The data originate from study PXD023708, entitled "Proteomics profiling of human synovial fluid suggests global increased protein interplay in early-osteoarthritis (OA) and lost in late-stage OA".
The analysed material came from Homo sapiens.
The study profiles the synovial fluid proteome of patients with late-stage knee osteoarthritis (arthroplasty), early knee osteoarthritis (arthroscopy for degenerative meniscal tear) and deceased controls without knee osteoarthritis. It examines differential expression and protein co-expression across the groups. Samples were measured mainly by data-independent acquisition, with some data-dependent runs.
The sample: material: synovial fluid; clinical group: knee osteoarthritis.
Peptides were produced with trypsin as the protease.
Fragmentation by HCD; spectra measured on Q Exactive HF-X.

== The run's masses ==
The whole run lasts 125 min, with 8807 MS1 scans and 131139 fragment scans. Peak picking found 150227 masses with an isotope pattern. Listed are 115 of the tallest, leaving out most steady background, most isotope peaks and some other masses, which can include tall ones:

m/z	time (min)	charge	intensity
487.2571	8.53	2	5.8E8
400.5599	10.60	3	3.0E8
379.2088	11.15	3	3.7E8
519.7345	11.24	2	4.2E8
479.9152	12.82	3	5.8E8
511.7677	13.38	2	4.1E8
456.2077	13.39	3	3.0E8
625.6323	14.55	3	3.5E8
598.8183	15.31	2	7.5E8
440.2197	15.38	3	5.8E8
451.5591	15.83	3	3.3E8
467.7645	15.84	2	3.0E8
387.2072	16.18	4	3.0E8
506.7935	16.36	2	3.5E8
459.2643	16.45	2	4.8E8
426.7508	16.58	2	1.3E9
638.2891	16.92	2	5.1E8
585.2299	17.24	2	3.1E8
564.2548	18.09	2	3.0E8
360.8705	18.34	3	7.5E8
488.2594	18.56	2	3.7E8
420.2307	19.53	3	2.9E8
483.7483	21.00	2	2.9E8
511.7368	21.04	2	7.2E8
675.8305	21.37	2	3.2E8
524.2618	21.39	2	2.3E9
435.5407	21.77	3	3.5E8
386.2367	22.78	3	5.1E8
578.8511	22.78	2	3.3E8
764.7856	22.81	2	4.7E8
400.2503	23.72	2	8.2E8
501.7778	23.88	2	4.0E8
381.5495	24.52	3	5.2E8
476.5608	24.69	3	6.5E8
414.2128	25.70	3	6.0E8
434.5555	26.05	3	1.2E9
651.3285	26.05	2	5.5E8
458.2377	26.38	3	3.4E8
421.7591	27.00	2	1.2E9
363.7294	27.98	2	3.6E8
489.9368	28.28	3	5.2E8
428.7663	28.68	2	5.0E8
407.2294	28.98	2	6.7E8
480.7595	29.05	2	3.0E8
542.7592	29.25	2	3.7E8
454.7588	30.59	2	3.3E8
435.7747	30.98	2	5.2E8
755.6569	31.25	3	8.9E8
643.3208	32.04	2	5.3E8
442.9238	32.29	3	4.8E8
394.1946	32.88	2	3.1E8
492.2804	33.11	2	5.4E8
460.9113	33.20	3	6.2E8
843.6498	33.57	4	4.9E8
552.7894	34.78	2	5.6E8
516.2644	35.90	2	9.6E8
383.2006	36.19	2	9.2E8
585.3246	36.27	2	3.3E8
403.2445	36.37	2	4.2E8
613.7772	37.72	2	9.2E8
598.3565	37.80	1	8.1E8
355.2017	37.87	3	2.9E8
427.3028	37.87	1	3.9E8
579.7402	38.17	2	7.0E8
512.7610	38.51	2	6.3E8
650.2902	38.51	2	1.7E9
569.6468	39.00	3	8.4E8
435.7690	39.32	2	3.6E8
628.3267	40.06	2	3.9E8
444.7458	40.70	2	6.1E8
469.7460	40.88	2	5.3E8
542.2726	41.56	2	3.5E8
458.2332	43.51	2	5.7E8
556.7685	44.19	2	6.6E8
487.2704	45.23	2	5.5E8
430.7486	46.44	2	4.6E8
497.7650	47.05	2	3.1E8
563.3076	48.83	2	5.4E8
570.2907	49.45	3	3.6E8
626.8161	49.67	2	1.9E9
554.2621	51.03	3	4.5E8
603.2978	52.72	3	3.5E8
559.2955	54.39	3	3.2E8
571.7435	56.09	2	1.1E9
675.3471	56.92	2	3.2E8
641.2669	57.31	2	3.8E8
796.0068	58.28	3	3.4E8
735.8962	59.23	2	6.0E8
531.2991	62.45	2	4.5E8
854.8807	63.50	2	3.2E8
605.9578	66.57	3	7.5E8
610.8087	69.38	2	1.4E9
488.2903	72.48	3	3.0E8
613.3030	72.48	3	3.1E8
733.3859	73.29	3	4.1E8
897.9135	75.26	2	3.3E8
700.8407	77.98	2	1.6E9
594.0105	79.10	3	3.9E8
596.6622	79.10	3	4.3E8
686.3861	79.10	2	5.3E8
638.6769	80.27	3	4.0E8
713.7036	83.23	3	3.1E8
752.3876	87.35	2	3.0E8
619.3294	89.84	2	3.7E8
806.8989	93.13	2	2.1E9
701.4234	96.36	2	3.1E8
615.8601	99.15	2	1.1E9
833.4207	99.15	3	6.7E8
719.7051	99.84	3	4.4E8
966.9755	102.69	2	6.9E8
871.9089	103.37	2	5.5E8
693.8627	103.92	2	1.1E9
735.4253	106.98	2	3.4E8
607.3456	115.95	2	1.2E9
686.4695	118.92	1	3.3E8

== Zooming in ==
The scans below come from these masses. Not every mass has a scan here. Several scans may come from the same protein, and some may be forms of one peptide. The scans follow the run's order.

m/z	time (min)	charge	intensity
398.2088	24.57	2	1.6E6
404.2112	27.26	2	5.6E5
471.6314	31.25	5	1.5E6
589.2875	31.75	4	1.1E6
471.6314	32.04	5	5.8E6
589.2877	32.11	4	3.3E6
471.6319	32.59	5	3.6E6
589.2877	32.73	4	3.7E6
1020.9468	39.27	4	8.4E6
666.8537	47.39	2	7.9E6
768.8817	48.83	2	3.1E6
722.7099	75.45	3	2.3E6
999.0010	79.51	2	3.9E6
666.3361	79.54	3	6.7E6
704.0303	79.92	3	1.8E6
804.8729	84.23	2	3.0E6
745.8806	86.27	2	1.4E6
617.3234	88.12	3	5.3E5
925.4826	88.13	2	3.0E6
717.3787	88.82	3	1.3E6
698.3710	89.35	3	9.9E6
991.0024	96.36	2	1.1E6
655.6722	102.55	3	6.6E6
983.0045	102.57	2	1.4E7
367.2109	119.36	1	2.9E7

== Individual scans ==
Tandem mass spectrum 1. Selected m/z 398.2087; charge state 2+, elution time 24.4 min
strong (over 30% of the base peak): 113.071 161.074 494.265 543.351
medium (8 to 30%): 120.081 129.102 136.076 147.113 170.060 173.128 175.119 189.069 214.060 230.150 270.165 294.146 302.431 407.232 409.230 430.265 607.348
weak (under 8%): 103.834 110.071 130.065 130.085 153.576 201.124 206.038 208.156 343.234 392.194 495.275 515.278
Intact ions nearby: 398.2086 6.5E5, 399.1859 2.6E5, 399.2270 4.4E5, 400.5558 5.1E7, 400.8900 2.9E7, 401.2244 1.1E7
Ion assignments:
147.113  y1 +K
294.146  y2 +M[Oxidation]
407.232  y3 +L
494.265  y4 +S
607.348  y5 +I
189.069  b2 +GM
129.102  y1-H2O
130.085  y1-NH3
230.150  y2-CH4SO
343.234  y3-CH4SO
430.265  y4-CH4SO
543.351  y5-CH4SO
161.074  a2
Best match: GMISLM[Oxidation]K
ID confidence: 99%
Other candidates: -

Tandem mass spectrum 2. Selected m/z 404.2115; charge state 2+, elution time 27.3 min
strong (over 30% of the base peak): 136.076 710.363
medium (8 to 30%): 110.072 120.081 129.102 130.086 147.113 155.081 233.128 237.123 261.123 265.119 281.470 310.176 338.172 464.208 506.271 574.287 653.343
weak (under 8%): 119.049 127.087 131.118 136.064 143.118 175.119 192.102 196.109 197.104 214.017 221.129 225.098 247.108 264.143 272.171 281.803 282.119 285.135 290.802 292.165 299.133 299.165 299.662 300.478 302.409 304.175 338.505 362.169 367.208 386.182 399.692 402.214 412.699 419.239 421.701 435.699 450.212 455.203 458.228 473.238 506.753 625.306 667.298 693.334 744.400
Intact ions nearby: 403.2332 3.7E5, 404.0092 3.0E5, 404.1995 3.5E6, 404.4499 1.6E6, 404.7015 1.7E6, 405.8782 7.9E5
Ion assignments:
175.119  y1 +R
419.239  y3 +PF
506.271  y4 +S
653.343  y5 +F
710.363  y6 +G
155.081  b2 +PG
304.175  y2-H2O
402.214  y3-NH3
693.334  y6-NH3
127.087  a2
120.081  imm. F
Best match: PGFSPFR
ID confidence: 98%
Other candidates: -

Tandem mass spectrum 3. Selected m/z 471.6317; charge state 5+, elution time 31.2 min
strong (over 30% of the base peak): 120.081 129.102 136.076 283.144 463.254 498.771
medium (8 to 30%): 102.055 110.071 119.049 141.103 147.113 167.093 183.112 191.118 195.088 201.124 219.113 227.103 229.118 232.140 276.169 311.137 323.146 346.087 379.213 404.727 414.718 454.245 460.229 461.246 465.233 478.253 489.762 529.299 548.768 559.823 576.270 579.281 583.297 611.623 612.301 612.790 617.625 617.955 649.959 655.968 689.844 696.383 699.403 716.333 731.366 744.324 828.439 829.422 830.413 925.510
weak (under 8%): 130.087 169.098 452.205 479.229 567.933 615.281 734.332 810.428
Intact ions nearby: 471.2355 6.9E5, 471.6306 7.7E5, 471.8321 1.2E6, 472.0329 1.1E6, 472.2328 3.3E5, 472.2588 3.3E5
Ion assignments:
147.113  y1 +K
478.253  y4 +HGH
689.844  y12++
460.229  y12+++
579.281  y15+++ +DLE
617.625  y16+++ +D
655.968  y17+++ +D
276.169  b2 +FK
734.332  b6
129.102  y1-H2O
130.087  y1-NH3
548.768  y10-NH3++
612.301  y11-H2O++
716.333  b6-H2O
829.422  b7-H2O
612.790  b10-NH3++
323.146  internal HQG
346.087  internal DDD
102.055  imm. E
110.071  imm. H
120.081  imm. F
617.955  y16+++ isotope
Best match: FKLDDDLEHQGGH[Carbamidomethyl]VLDHGHK
ID confidence: 15%
Other candidates: FKLDDDLEH[Carbamidomethyl]QGGHVLDHGHK, probability 15%
The peaks do not settle the modification site.

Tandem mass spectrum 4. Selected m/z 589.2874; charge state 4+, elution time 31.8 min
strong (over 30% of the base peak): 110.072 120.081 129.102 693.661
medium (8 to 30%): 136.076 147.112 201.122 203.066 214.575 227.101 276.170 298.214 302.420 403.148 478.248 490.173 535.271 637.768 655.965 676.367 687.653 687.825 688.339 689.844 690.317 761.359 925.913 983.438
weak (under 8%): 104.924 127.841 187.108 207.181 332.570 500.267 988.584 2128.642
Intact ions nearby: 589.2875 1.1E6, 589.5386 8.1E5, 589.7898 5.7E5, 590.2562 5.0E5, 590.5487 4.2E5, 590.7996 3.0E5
Ion assignments:
147.112  y1 +K
535.271  y4 +HGH[Carbamidomethyl]
500.267  y8++
689.844  y12++
925.913  y16++
983.438  y17++ +D
655.965  y17+++
693.661  y18+++ +L
276.170  b2 +FK
129.102  y1-H2O
110.072  imm. H
120.081  imm. F
Best match: FKLDDDLEHQGGHVLDHGH[Carbamidomethyl]K
ID confidence: 10%
Other candidates: FKLDDDLEHQGGHVLDH[Carbamidomethyl]GHK, probability 10%; FKLDDDLEHQGGH[Carbamidomethyl]VLDHGHK, probability 5%; FKLDDDLEH[Carbamidomethyl]QGGHVLDHGHK, probability 5%
The peaks do not settle the modification site.

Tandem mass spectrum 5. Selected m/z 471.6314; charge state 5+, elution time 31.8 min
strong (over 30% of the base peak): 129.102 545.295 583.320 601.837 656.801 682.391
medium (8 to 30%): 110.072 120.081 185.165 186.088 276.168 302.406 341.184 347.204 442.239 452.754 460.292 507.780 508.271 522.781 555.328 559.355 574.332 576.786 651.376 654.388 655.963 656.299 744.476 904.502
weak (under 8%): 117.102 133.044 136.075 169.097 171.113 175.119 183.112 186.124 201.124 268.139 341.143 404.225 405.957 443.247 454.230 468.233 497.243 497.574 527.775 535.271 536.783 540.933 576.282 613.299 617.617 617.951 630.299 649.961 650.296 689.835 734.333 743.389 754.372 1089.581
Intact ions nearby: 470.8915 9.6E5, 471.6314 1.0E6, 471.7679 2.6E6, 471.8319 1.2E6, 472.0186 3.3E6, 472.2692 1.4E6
Ion assignments:
535.271  y4
268.139  y4++
650.296  y5 +D
689.835  y12++
540.933  y14+++ +LE
617.617  y16+++ +DD
655.963  y17+++ +D
276.168  b2 +FK
734.333  b6
129.102  y1-H2O
186.124  b3-H2O++
110.072  imm. H
120.081  imm. F
617.951  y16+++ isotope
656.299  y17+++ isotope
Best match: FKLDDDLEHQGGHVLDH[Carbamidomethyl]GHK
ID confidence: 25%
Other candidates: FKLDDDLEHQGGHVLDHGH[Carbamidomethyl]K, probability 15%
The peaks do not settle the modification site.

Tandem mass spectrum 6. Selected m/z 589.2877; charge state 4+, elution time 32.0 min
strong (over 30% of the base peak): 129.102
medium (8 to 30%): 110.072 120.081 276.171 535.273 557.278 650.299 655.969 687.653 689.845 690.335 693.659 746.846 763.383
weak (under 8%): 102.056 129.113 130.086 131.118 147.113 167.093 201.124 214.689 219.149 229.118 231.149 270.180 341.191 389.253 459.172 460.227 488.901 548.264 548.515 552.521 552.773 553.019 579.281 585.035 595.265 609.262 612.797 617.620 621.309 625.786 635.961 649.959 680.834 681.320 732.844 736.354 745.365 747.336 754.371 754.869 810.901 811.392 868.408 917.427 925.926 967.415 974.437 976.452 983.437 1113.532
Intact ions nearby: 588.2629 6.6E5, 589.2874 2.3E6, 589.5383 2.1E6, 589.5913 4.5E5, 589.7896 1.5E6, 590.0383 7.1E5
Ion assignments:
147.113  y1 +K
341.191  y3 +GH
535.273  y4 +H[Carbamidomethyl]
650.299  y5 +D
763.383  y6 +L
557.278  y10++
621.309  y11++ +Q
689.845  y12++ +H
460.227  y12+++
754.371  y13++ +E
810.901  y14++ +L
868.408  y15++ +D
579.281  y15+++
925.926  y16++ +D
617.620  y16+++
983.437  y17++ +D
655.969  y17+++
693.659  y18+++ +L
736.354  y19+++ +K
552.521  y19++++
276.171  b2 +FK
389.253  b3 +L
976.452  b8
1113.532  b9 +H
746.846  b13++
129.102  y1-H2O
130.086  y1-NH3
745.365  y6-H2O
612.797  y11-NH3++
680.834  y12-H2O++
681.320  y12-NH3++
917.427  y16-NH3++
974.437  y17-H2O++
548.264  b9-H2O++
585.035  parent-NH3++++
201.124  internal LD-CO
229.118  internal LD
459.172  internal LDDD
102.056  imm. E
110.072  imm. H
120.081  imm. F
552.773  y19++++ isotope
553.019  y19++++ 2nd isotope
754.869  y13++ isotope
Best match: FKLDDDLEHQGGHVLDH[Carbamidomethyl]GHK
ID confidence: 40%
Other candidates: FKLDDDLEHQGGHVLDHGH[Carbamidomethyl]K, probability 30%
The peaks do not settle the modification site.

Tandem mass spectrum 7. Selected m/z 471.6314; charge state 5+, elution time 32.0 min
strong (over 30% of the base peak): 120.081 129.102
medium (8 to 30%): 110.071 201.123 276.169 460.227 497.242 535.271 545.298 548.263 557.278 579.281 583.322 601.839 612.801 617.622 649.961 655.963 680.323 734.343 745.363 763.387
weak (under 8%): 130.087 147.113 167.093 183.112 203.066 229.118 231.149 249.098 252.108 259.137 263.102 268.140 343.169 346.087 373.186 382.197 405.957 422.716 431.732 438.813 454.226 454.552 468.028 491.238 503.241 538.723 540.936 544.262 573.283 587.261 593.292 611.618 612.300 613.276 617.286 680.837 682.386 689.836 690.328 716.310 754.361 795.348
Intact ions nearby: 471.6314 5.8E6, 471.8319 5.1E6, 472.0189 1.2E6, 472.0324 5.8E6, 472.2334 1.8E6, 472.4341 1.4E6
Ion assignments:
147.113  y1 +K
535.271  y4 +HGH[Carbamidomethyl]
268.140  y4++
763.387  y6 +LD
382.197  y6++
431.732  y7++ +V
557.278  y10++ +GGH
689.836  y12++ +HQ
460.227  y12+++
754.361  y13++ +E
503.241  y13+++
540.936  y14+++ +L
579.281  y15+++ +D
617.622  y16+++ +D
655.963  y17+++ +D
276.169  b2 +FK
734.343  b6
129.102  y1-H2O
130.087  y1-NH3
745.363  y6-H2O
373.186  y6-H2O++
612.801  y11-NH3++
680.837  y12-H2O++
548.263  b9-H2O++
468.028  parent-H2O^5
201.123  internal LD-CO
229.118  internal LD
252.108  internal GH[Carbamidomethyl]
346.087  internal DDD
110.071  imm. H
120.081  imm. F
Best match: FKLDDDLEHQGGHVLDHGH[Carbamidomethyl]K
ID confidence: 35%
Other candidates: FKLDDDLEHQGGHVLDH[Carbamidomethyl]GHK, probability 35%
The peaks do not settle the modification site.

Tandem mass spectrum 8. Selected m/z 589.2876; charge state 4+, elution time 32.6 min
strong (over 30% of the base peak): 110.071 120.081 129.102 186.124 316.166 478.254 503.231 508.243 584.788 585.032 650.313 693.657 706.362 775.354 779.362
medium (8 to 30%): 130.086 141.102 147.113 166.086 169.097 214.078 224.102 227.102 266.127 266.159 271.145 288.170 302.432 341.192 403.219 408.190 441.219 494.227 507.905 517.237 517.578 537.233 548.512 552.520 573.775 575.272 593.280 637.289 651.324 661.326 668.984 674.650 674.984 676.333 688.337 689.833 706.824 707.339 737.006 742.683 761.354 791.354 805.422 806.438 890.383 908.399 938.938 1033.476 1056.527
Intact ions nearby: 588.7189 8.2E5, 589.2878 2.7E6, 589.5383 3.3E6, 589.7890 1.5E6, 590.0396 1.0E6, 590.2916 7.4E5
Ion assignments:
147.113  y1 +K
341.192  y3 +GH
478.254  y4 +H
593.280  y5 +D
706.362  y6 +L
805.422  y7 +V
403.219  y7++
1056.527  y10 +GGH
661.326  y12++ +HQ
441.219  y12+++
674.650  y18+++
552.520  y19++++ +K[Carbamidomethyl]
676.333  b5
791.354  b6 +D
1033.476  b8 +LE
517.237  b8++
706.824  b12++
775.354  b13++ +H
938.938  b16++ +VLD
129.102  y1-H2O
130.086  y1-NH3
266.159  y2-H2O
575.272  y5-H2O
316.166  b2-NH3
508.243  b8-H2O++
584.788  parent-H2O++++
585.032  parent-NH3++++
110.071  imm. H
120.081  imm. F
674.984  y18+++ isotope
Best match: FK[Carbamidomethyl]LDDDLEHQGGHVLDHGHK
ID confidence: 65%
Other candidates: [Carbamidomethyl]-FKLDDDLEHQGGHVLDHGHK, probability 10%
The peaks do not settle the modification site.

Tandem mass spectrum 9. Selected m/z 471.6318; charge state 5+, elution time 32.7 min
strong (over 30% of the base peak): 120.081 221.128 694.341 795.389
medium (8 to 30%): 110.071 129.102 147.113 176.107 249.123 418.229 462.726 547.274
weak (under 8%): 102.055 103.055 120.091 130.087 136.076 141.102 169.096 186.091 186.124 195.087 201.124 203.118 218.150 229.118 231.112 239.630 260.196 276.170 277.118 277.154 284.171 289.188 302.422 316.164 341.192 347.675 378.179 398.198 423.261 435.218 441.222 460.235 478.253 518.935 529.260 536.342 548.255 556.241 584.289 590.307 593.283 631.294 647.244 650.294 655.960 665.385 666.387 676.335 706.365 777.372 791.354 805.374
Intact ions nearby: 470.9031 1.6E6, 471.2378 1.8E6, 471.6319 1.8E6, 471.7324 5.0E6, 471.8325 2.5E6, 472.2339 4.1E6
Ion assignments: nothing assigned
Best match: unknown

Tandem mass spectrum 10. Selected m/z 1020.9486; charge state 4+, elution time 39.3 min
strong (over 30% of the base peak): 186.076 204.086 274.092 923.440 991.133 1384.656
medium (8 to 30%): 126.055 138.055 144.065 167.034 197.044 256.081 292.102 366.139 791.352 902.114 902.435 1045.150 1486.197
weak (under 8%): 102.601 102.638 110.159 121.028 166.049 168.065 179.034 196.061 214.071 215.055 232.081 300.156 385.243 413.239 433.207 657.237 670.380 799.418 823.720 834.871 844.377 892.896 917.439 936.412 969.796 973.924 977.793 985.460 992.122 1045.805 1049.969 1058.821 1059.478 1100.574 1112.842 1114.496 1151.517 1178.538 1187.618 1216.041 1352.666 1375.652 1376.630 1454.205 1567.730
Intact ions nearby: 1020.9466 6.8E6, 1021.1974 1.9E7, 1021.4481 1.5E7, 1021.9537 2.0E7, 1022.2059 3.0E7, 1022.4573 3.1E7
Ion assignments: nothing assigned
Best match: not identified

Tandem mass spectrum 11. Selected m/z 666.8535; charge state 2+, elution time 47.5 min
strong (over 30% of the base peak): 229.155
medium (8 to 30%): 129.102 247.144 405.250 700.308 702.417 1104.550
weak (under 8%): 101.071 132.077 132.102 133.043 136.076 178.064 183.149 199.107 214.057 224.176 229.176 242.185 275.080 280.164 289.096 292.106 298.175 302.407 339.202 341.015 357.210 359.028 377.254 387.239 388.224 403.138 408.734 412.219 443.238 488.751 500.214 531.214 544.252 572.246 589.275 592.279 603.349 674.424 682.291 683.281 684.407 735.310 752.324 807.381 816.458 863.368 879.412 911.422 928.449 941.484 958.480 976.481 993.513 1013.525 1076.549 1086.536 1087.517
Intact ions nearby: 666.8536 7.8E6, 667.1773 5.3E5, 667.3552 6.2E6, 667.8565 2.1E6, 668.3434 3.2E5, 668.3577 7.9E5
Ion assignments:
132.102  y1 +L
229.155  y2 +P
357.210  y3 +Q
928.449  y8
242.185  b2 +KI
405.250  b3 +Y
603.349  b5 +PT
702.417  b6 +V
816.458  b7 +N
408.734  b7++
976.481  b8 +C[Carbamidomethyl]
488.751  b8++
1104.550  b9 +Q
339.202  y3-H2O
500.214  y4-NH3
911.422  y8-NH3
224.176  b2-H2O
387.239  b3-H2O
388.224  b3-NH3
684.407  b6-H2O
958.480  b8-H2O
1086.536  b9-H2O
1087.517  b9-NH3
377.254  a3
674.424  a6
1076.549  a9
199.107  internal PT
275.080  internal NC[Carbamidomethyl]
280.164  internal PTV-H2O
289.096  internal C[Carbamidomethyl]Q
298.175  internal PTV
403.138  internal NC[Carbamidomethyl]Q
412.219  internal PTVN
572.246  internal PTVNC[Carbamidomethyl]
700.308  internal PTVNC[Carbamidomethyl]Q
101.071  imm. Q
133.043  imm. C(cam)
136.076  imm. Y
Best match: KIYPTVNC[Carbamidomethyl]QPL
ID confidence: 99%
Other candidates: -

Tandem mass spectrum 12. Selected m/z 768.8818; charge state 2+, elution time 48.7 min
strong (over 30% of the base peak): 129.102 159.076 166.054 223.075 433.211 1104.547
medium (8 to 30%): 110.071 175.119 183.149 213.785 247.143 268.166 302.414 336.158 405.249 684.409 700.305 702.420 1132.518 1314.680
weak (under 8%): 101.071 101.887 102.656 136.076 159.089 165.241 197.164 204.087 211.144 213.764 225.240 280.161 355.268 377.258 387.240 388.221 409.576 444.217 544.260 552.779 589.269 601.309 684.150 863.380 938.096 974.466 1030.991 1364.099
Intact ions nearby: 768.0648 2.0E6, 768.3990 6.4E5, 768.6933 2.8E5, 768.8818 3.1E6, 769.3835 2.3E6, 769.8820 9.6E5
Against scan 11, the neutral mass is about 204.06 Da heavier. The peaks in common include scan 11's b3, b6 and b9. Moved by the same mass: scan 11's y1 to 336.158 (y3 here), y2 to 433.211 (y4 here), y8 to 1132.518 (y10 here).
Ion assignments:
166.054  y1 +M[Oxidation]
223.075  y2 +G
336.158  y3 +L
433.211  y4 +P
1132.518  y10
405.249  b3 +KIY
702.420  b6 +PTV
1104.547  b9 +NC[Carbamidomethyl]Q
552.779  b9++
601.309  b10++ +P
1314.680  b11 +L
159.076  y2-CH4SO
387.240  b3-H2O
388.221  b3-NH3
684.409  b6-H2O
544.260  b9-NH3++
377.258  a3
183.149  internal PL-CO
211.144  internal PL
268.166  internal PLG
700.305  internal PTVNC[Carbamidomethyl]Q
101.071  imm. Q
136.076  imm. Y
Best match: KIYPTVNC[Carbamidomethyl]QPLGM[Oxidation]
ID confidence: 99%
Other candidates: -

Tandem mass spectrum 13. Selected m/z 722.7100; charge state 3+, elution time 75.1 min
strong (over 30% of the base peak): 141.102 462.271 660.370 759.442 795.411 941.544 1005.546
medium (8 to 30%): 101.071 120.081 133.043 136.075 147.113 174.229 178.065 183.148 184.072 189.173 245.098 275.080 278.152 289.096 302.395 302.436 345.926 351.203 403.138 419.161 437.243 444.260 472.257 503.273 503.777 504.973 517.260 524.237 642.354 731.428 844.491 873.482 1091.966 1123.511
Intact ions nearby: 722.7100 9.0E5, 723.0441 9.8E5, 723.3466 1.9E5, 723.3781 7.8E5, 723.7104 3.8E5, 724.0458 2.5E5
Ion assignments:
147.113  y1 +K
278.152  y2 +M
795.411  y7
1005.546  y9 +PL
503.273  y9++
462.271  b3 +[Carbamidomethyl]-KIY
660.370  b5 +PT
759.442  b6 +V
873.482  b7 +N
437.243  b7++
517.260  b8++ +C[Carbamidomethyl]
844.491  y8-CH4SO
941.544  y9-CH4SO
141.102  b2-H2O++
444.260  b3-H2O
642.354  b5-H2O
275.080  internal NC[Carbamidomethyl]
289.096  internal C[Carbamidomethyl]Q
403.138  internal NC[Carbamidomethyl]Q
101.071  imm. Q
133.043  imm. C(cam)
136.075  imm. Y
503.777  y9++ isotope
Best match: [Carbamidomethyl]-KIYPTVNC[Carbamidomethyl]QPLGM[Oxidation]ISLMK
ID confidence: 50%
Other candidates: K[Carbamidomethyl]IYPTVNC[Carbamidomethyl]QPLGM[Oxidation]ISLMK, probability 25%
The peaks do not settle the modification site.

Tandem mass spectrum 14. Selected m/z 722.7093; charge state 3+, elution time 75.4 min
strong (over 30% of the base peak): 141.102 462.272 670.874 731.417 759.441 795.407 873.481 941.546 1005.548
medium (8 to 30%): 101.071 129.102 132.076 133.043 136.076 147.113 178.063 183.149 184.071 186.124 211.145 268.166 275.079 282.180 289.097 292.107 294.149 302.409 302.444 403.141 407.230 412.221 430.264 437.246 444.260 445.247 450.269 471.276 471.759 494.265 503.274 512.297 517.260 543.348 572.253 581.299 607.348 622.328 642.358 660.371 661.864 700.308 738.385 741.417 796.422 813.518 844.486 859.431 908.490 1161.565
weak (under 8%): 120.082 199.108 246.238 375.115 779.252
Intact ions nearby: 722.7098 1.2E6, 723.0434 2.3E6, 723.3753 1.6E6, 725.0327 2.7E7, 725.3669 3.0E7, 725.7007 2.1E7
Relative to scan 1, the neutral mass is about 1370.70 Da heavier. The peaks in common include scan 1's y1, y2, y3, y4 and y5.
Ion assignments:
147.113  y1 +K
294.149  y2 +M[Oxidation]
407.230  y3 +L
494.265  y4 +S
607.348  y5 +I
738.385  y6 +M
795.407  y7 +G
908.490  y8 +L
1005.548  y9 +P
503.274  y9++
186.124  b1 +[Carbamidomethyl]-K
462.272  b3 +IY
660.371  b5 +PT
759.441  b6 +V
873.481  b7 +N
437.246  b7++
517.260  b8++ +C[Carbamidomethyl]
1161.565  b9 +Q
581.299  b9++
129.102  y1-H2O
430.264  y4-CH4SO
543.348  y5-CH4SO
941.546  y9-CH4SO
471.276  y9-CH4SO++
282.180  b2-NH3
141.102  b2-H2O++
444.260  b3-H2O
445.247  b3-NH3
642.358  b5-H2O
741.417  b6-H2O
183.149  internal PL-CO
199.108  internal PT
211.145  internal PL
268.166  internal PLG
275.079  internal NC[Carbamidomethyl]
289.097  internal C[Carbamidomethyl]Q
403.141  internal NC[Carbamidomethyl]Q
412.221  internal PTVN
572.253  internal PTVNC[Carbamidomethyl]
700.308  internal PTVNC[Carbamidomethyl]Q
101.071  imm. Q
133.043  imm. C(cam)
136.076  imm. Y
Best match: [Carbamidomethyl]-KIYPTVNC[Carbamidomethyl]QPLGMISLM[Oxidation]K
ID confidence: 60%
Other candidates: K[Carbamidomethyl]IYPTVNC[Carbamidomethyl]QPLGMISLM[Oxidation]K, probability 25%
The peaks do not settle the modification site.

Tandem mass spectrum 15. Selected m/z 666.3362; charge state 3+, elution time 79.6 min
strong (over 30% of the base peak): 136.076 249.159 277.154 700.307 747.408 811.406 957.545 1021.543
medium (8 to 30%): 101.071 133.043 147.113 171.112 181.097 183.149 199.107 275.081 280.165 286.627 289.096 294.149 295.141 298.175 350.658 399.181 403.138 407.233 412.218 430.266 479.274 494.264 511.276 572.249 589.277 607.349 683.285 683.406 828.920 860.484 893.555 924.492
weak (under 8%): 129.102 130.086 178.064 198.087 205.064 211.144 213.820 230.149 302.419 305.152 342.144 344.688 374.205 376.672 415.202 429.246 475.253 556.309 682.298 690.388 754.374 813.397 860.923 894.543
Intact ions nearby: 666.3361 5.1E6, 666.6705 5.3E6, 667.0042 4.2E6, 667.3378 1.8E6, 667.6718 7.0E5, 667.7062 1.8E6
Relative to scan 1, the neutral mass is about 1201.58 Da heavier. The peaks in common include that scan's y1, y2, y3, y4 and y5.
Ion assignments:
147.113  y1 +K
294.149  y2 +M[Oxidation]
407.233  y3 +L
494.264  y4 +S
607.349  y5 +I
811.406  y7 +GM[Oxidation]
924.492  y8 +L
1021.543  y9 +P
511.276  y9++
860.923  y15++
277.154  b2 +IY
374.205  b3 +P
475.253  b4 +T
129.102  y1-H2O
130.086  y1-NH3
230.149  y2-CH4SO
430.266  y4-CH4SO
690.388  y6-CH4SO
747.408  y7-CH4SO
957.545  y9-CH4SO
479.274  y9-CH4SO++
556.309  b5-H2O
249.159  a2
171.112  internal LG
181.097  internal PT-H2O
183.149  internal PL-CO
199.107  internal PT
205.064  internal GM[Oxidation]
211.144  internal PL
275.081  internal NC[Carbamidomethyl]
280.165  internal PTV-H2O
289.096  internal C[Carbamidomethyl]Q
298.175  internal PTV
403.138  internal NC[Carbamidomethyl]Q
412.218  internal PTVN
415.202  internal PLGM[Oxidation]
572.249  internal PTVNC[Carbamidomethyl]
700.307  internal PTVNC[Carbamidomethyl]Q
101.071  imm. Q
133.043  imm. C(cam)
136.076  imm. Y
Best match: IYPTVNC[Carbamidomethyl]QPLGM[Oxidation]ISLM[Oxidation]K
ID confidence: 99%
Other candidates: -

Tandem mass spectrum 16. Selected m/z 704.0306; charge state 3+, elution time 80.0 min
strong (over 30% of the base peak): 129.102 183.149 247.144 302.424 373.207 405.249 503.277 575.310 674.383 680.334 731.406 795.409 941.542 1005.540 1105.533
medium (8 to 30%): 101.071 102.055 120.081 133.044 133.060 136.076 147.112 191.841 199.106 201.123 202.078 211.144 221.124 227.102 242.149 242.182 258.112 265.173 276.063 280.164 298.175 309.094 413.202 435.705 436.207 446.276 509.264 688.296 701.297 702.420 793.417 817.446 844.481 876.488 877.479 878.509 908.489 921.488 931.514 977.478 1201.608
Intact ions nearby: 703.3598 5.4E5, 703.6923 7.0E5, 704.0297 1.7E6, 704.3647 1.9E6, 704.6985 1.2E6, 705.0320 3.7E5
Relative to scan 11, the neutral mass is about 777.38 Da heavier. Shared peaks include that scan's b2, b3 and b6.
Ion assignments:
147.112  y1 +K
795.409  y7
908.489  y8 +L
1005.540  y9 +P
503.277  y9++
242.182  b2 +KI
405.249  b3 +Y
702.420  b6 +PTV
817.446  b7 +N[Deamidated]
977.478  b8 +C[Carbamidomethyl]
1105.533  b9 +Q
129.102  y1-H2O
731.406  y7-CH4SO
941.542  y9-CH4SO
280.164  internal PTV-H2O
298.175  internal PTV
413.202  internal PTVN[Deamidated]
101.071  imm. Q
133.044  imm. C(cam)
136.076  imm. Y
Best match: KIYPTVN[Deamidated]C[Carbamidomethyl]QPLGMISLM[Oxidation]K
ID confidence: 50%
Other candidates: KIYPTVN[Deamidated]C[Carbamidomethyl]QPLGM[Oxidation]ISLMK, probability 45%
The peaks do not settle the modification site.

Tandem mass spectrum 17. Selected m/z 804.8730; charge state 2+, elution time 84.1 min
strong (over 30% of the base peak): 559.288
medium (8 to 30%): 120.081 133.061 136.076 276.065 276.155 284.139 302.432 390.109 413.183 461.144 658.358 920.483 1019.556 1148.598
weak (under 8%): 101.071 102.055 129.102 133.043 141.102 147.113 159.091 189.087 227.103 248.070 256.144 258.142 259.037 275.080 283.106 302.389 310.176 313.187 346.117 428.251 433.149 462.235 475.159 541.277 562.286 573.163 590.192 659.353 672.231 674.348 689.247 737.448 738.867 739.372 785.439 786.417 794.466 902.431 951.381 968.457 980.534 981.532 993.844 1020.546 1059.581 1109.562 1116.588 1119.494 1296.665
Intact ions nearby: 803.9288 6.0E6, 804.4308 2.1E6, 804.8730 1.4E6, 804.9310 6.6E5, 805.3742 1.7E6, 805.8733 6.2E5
Ion assignments:
147.113  y1 +K
276.155  y2 +E
462.235  y3 +W
559.288  y4 +P
658.358  y5 +V
920.483  y7 +YV
1019.556  y8 +V
1148.598  y9 +E
276.065  b2 +DC[Carbamidomethyl]
390.109  b3 +N
461.144  b4 +A
590.192  b5 +E
951.381  b8 +VYV
129.102  y1-H2O
258.142  y2-H2O
541.277  y4-H2O
573.163  b5-NH3
672.231  b6-NH3
248.070  a2
433.149  a4
256.144  internal PW-CO
275.080  internal C[Carbamidomethyl]N
284.139  internal PW
346.117  internal C[Carbamidomethyl]NA
413.183  internal PWE
475.159  internal C[Carbamidomethyl]NAE
102.055  imm. E
133.043  imm. C(cam)
136.076  imm. Y
159.091  imm. W
Best match: DC[Carbamidomethyl]NAEVYVVPWEK
ID confidence: 99%
Other candidates: -

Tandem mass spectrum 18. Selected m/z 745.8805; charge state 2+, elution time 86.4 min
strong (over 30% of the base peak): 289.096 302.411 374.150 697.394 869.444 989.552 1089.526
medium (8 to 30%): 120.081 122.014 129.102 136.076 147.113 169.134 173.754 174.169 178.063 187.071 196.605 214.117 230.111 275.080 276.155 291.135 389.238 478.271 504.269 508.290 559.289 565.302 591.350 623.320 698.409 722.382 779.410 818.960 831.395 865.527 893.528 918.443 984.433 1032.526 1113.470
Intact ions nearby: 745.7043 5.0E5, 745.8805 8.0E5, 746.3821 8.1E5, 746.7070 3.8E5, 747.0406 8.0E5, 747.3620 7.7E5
Ion assignments:
147.113  y1 +K
478.271  y4 +SLM
591.350  y5 +I
722.382  y6 +M
779.410  y7 +G
989.552  y9 +PL
214.117  b2 +VN
374.150  b3 +C[Carbamidomethyl]
129.102  y1-H2O
Best match: VNC[Carbamidomethyl]QPLGMISLMK
ID confidence: 99%
Other candidates: -

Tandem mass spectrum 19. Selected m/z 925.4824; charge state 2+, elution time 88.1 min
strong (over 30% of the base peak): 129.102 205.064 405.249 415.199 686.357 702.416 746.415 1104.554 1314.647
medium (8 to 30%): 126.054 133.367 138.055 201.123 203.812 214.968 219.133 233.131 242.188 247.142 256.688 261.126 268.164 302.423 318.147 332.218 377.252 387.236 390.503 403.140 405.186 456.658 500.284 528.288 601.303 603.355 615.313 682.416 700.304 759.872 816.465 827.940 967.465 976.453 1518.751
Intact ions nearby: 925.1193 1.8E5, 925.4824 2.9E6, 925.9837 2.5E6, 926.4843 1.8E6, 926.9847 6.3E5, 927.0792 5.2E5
Compared with scan 12, the neutral mass is about 313.20 Da heavier. Shared peaks include that scan's b3, b6, b9 and b10++. Shifted by that mass: scan 12's y4 to 746.415 (y7 here).
Ion assignments:
219.133  y2 +SL
332.218  y3 +I
746.415  y7
242.188  b2 +KI
405.249  b3 +Y
603.355  b5 +PT
702.416  b6 +V
816.465  b7 +N
1104.554  b9 +C[Carbamidomethyl]Q
601.303  b10++ +P
686.357  b12++ +LG
1518.751  b13 +M[Oxidation]
759.872  b13++
201.123  y2-H2O
682.416  y7-CH4SO
387.236  b3-H2O
377.252  a3
205.064  internal GM[Oxidation]
233.131  internal YP-CO
261.126  internal YP
268.164  internal PLG
318.147  internal LGM[Oxidation]
403.140  internal NC[Carbamidomethyl]Q
415.199  internal PLGM[Oxidation]
528.288  internal PLGM[Oxidation]I
700.304  internal PTVNC[Carbamidomethyl]Q
Best match: KIYPTVNC[Carbamidomethyl]QPLGM[Oxidation]ISL
ID confidence: 99%
Other candidates: -

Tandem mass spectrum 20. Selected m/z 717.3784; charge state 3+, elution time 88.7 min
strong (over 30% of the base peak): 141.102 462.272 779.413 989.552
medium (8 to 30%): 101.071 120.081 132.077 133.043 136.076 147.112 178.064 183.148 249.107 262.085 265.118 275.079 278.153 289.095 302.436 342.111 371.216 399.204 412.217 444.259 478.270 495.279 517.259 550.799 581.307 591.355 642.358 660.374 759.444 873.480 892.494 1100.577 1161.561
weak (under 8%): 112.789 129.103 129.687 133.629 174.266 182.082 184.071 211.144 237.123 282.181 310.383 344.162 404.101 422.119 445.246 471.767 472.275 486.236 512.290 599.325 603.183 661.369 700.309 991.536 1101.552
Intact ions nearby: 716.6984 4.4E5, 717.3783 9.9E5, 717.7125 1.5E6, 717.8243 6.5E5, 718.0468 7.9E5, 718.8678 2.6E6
Ion assignments:
147.112  y1 +K
278.153  y2 +M
478.270  y4 +SL
591.355  y5 +I
779.413  y7 +GM
892.494  y8 +L
989.552  y9 +P
495.279  y9++
462.272  b3 +K[Carbamidomethyl]IY
660.374  b5 +PT
759.444  b6 +V
873.480  b7 +N
517.259  b8++ +C[Carbamidomethyl]
1161.561  b9 +Q
129.103  y1-H2O
1100.577  y10-NH3
550.799  y10-NH3++
282.181  b2-NH3
141.102  b2-H2O++
444.259  b3-H2O
445.246  b3-NH3
642.358  b5-H2O
371.216  b6-H2O++
183.148  internal PL-CO
211.144  internal PL
275.079  internal NC[Carbamidomethyl]
289.095  internal C[Carbamidomethyl]Q
399.204  internal PLGM
412.217  internal PTVN
512.290  internal PLGMI
599.325  internal PLGMIS
700.309  internal PTVNC[Carbamidomethyl]Q
101.071  imm. Q
133.043  imm. C(cam)
136.076  imm. Y
Best match: K[Carbamidomethyl]IYPTVNC[Carbamidomethyl]QPLGMISLMK
ID confidence: 45%
Other candidates: [Carbamidomethyl]-KIYPTVNC[Carbamidomethyl]QPLGMISLMK, probability 30%
The peaks do not settle the modification site.

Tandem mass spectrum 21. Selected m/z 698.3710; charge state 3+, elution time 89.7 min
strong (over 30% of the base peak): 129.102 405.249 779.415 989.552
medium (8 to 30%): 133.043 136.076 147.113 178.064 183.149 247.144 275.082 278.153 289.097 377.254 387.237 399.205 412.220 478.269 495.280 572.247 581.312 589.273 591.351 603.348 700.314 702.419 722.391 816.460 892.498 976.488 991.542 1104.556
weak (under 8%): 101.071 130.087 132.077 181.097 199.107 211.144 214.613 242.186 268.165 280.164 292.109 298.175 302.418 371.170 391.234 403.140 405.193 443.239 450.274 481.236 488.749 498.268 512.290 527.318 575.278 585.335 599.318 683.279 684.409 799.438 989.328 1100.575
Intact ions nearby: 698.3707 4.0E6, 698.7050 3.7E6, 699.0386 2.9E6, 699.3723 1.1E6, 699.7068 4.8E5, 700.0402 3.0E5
Against scan 18, the neutral mass is about 602.34 Da heavier. Recurring here: that scan's y1, y4, y5, y6, y7 and y9. Shifted by that mass: that scan's b2 to 816.460 (b7 here), b3 to 976.488 (b8 here).
Ion assignments:
147.113  y1 +K
278.153  y2 +M
391.234  y3 +L
478.269  y4 +S
591.351  y5 +I
722.391  y6 +M
779.415  y7 +G
892.498  y8 +L
989.552  y9 +P
495.280  y9++
242.186  b2 +KI
405.249  b3 +Y
603.348  b5 +PT
702.419  b6 +V
816.460  b7 +N
976.488  b8 +C[Carbamidomethyl]
488.749  b8++
1104.556  b9 +Q
129.102  y1-H2O
130.087  y1-NH3
1100.575  y10-NH3
387.237  b3-H2O
585.335  b5-H2O
684.409  b6-H2O
799.438  b7-NH3
377.254  a3
181.097  internal PT-H2O
183.149  internal PL-CO
199.107  internal PT
211.144  internal PL
268.165  internal PLG
275.082  internal NC[Carbamidomethyl]
280.164  internal PTV-H2O
289.097  internal C[Carbamidomethyl]Q
298.175  internal PTV
399.205  internal PLGM
403.140  internal NC[Carbamidomethyl]Q
412.220  internal PTVN
512.290  internal PLGMI
572.247  internal PTVNC[Carbamidomethyl]
599.318  internal PLGMIS
101.071  imm. Q
133.043  imm. C(cam)
136.076  imm. Y
Best match: KIYPTVNC[Carbamidomethyl]QPLGMISLMK
ID confidence: 99%
Other candidates: -

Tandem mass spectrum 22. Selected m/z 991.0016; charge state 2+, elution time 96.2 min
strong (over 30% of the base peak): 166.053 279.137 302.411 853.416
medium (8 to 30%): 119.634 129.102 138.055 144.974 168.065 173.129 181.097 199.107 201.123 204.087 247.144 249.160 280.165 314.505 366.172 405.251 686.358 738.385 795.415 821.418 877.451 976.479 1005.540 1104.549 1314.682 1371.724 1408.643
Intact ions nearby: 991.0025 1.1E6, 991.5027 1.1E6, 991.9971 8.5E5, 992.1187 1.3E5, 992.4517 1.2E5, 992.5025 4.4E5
Compared with scan 19, the neutral mass is about 131.04 Da heavier. Recurring here: scan 19's b3, b9 and b12++. Moved by the same mass: that scan's y7 to 877.451 (y8 here).
Ion assignments:
166.053  y1 +M[Oxidation]
279.137  y2 +L
366.172  y3 +S
877.451  y8
405.251  b3 +KIY
976.479  b8
1104.549  b9 +Q
1314.682  b11 +PL
1371.724  b12 +G
686.358  b12++
173.129  internal TV-CO
181.097  internal PT-H2O
199.107  internal PT
201.123  internal TV
Best match: KIYPTVNC[Carbamidomethyl]QPLGMISLM[Oxidation]
ID confidence: 99%
Other candidates: -

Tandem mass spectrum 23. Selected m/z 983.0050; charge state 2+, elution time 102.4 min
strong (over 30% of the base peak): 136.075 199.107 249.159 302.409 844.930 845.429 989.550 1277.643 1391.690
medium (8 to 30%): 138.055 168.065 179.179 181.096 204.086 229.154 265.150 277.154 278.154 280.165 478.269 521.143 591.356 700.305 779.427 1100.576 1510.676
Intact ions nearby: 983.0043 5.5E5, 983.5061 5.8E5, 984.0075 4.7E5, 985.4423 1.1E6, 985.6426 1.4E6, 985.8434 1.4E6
Compared with scan 15, the neutral mass is about 31.99 Da lighter. Shared peaks include scan 15's b2. Moved by the same mass, divided by the ion's charge: scan 15's y7 to 779.427, y9 to 989.550, y15++ to 844.930.
Ion assignments:
278.154  y2 +MK
478.269  y4 +SL
591.356  y5 +I
779.427  y7 +GM
989.550  y9 +PL
1277.643  y11 +C[Carbamidomethyl]Q
1391.690  y12 +N
844.930  y15++ +PTV
277.154  b2 +IY
1100.576  y10-NH3
249.159  a2
181.096  internal PT-H2O
199.107  internal PT
700.305  internal PTVNC[Carbamidomethyl]Q
136.075  imm. Y
845.429  y15++ isotope
Best match: IYPTVNC[Carbamidomethyl]QPLGMISLMK
ID confidence: 99%
Other candidates: -

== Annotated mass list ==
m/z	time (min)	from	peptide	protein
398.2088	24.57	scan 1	GMISLM[Oxidation]K	KNG1
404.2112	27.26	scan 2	PGFSPFR	KNG1
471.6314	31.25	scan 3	FKLDDDLEHQGGH[Carbamidomethyl]VLDHGHK (only a guess)	KNG1, if the peptide is right
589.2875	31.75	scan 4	FKLDDDLEHQGGHVLDHGH[Carbamidomethyl]K (only a guess)	KNG1, if the peptide is right
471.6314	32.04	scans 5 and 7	FKLDDDLEHQGGHVLDHGH[Carbamidomethyl]K (only a guess)	KNG1, if the peptide is right
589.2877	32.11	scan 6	FKLDDDLEHQGGHVLDH[Carbamidomethyl]GHK (only a guess)	KNG1, if the peptide is right
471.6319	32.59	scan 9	not assigned	-
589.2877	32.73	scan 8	FK[Carbamidomethyl]LDDDLEHQGGHVLDHGHK (uncertain)	KNG1, if the peptide is right
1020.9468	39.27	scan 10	not assigned	-
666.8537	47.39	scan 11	KIYPTVNC[Carbamidomethyl]QPL	KNG1
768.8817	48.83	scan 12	KIYPTVNC[Carbamidomethyl]QPLGM[Oxidation]	KNG1
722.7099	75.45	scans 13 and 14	[Carbamidomethyl]-KIYPTVNC[Carbamidomethyl]QPLGMISLM[Oxidation]K (site uncertain)	KNG1
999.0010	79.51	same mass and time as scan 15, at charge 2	IYPTVNC[Carbamidomethyl]QPLGM[Oxidation]ISLM[Oxidation]K	KNG1
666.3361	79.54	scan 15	IYPTVNC[Carbamidomethyl]QPLGM[Oxidation]ISLM[Oxidation]K	KNG1
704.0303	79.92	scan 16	KIYPTVN[Deamidated]C[Carbamidomethyl]QPLGMISLM[Oxidation]K (site uncertain)	KNG1
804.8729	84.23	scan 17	DC[Carbamidomethyl]NAEVYVVPWEK	KNG1
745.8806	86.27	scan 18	VNC[Carbamidomethyl]QPLGMISLMK	KNG1
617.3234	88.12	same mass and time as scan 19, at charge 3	KIYPTVNC[Carbamidomethyl]QPLGM[Oxidation]ISL	KNG1
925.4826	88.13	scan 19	KIYPTVNC[Carbamidomethyl]QPLGM[Oxidation]ISL	KNG1
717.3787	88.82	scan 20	K[Carbamidomethyl]IYPTVNC[Carbamidomethyl]QPLGMISLMK (only a guess)	KNG1, if the peptide is right
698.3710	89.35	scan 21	KIYPTVNC[Carbamidomethyl]QPLGMISLMK	KNG1
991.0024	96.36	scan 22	KIYPTVNC[Carbamidomethyl]QPLGMISLM[Oxidation]	KNG1
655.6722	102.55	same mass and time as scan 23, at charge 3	IYPTVNC[Carbamidomethyl]QPLGMISLMK	KNG1
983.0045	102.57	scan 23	IYPTVNC[Carbamidomethyl]QPLGMISLMK	KNG1
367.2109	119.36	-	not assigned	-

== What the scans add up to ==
- Scans 1, 2, 11, 12, 14, 15, 16, 17, 18, 19, 21, 22 and 23: 10 peptides of Kininogen-1 (KNG1, P01042). These scans cover residues 350-380 and 383-389 of its 644 residues. Scans 3, 4, 5, 6, 7, 8, 13 and 20 may belong here too.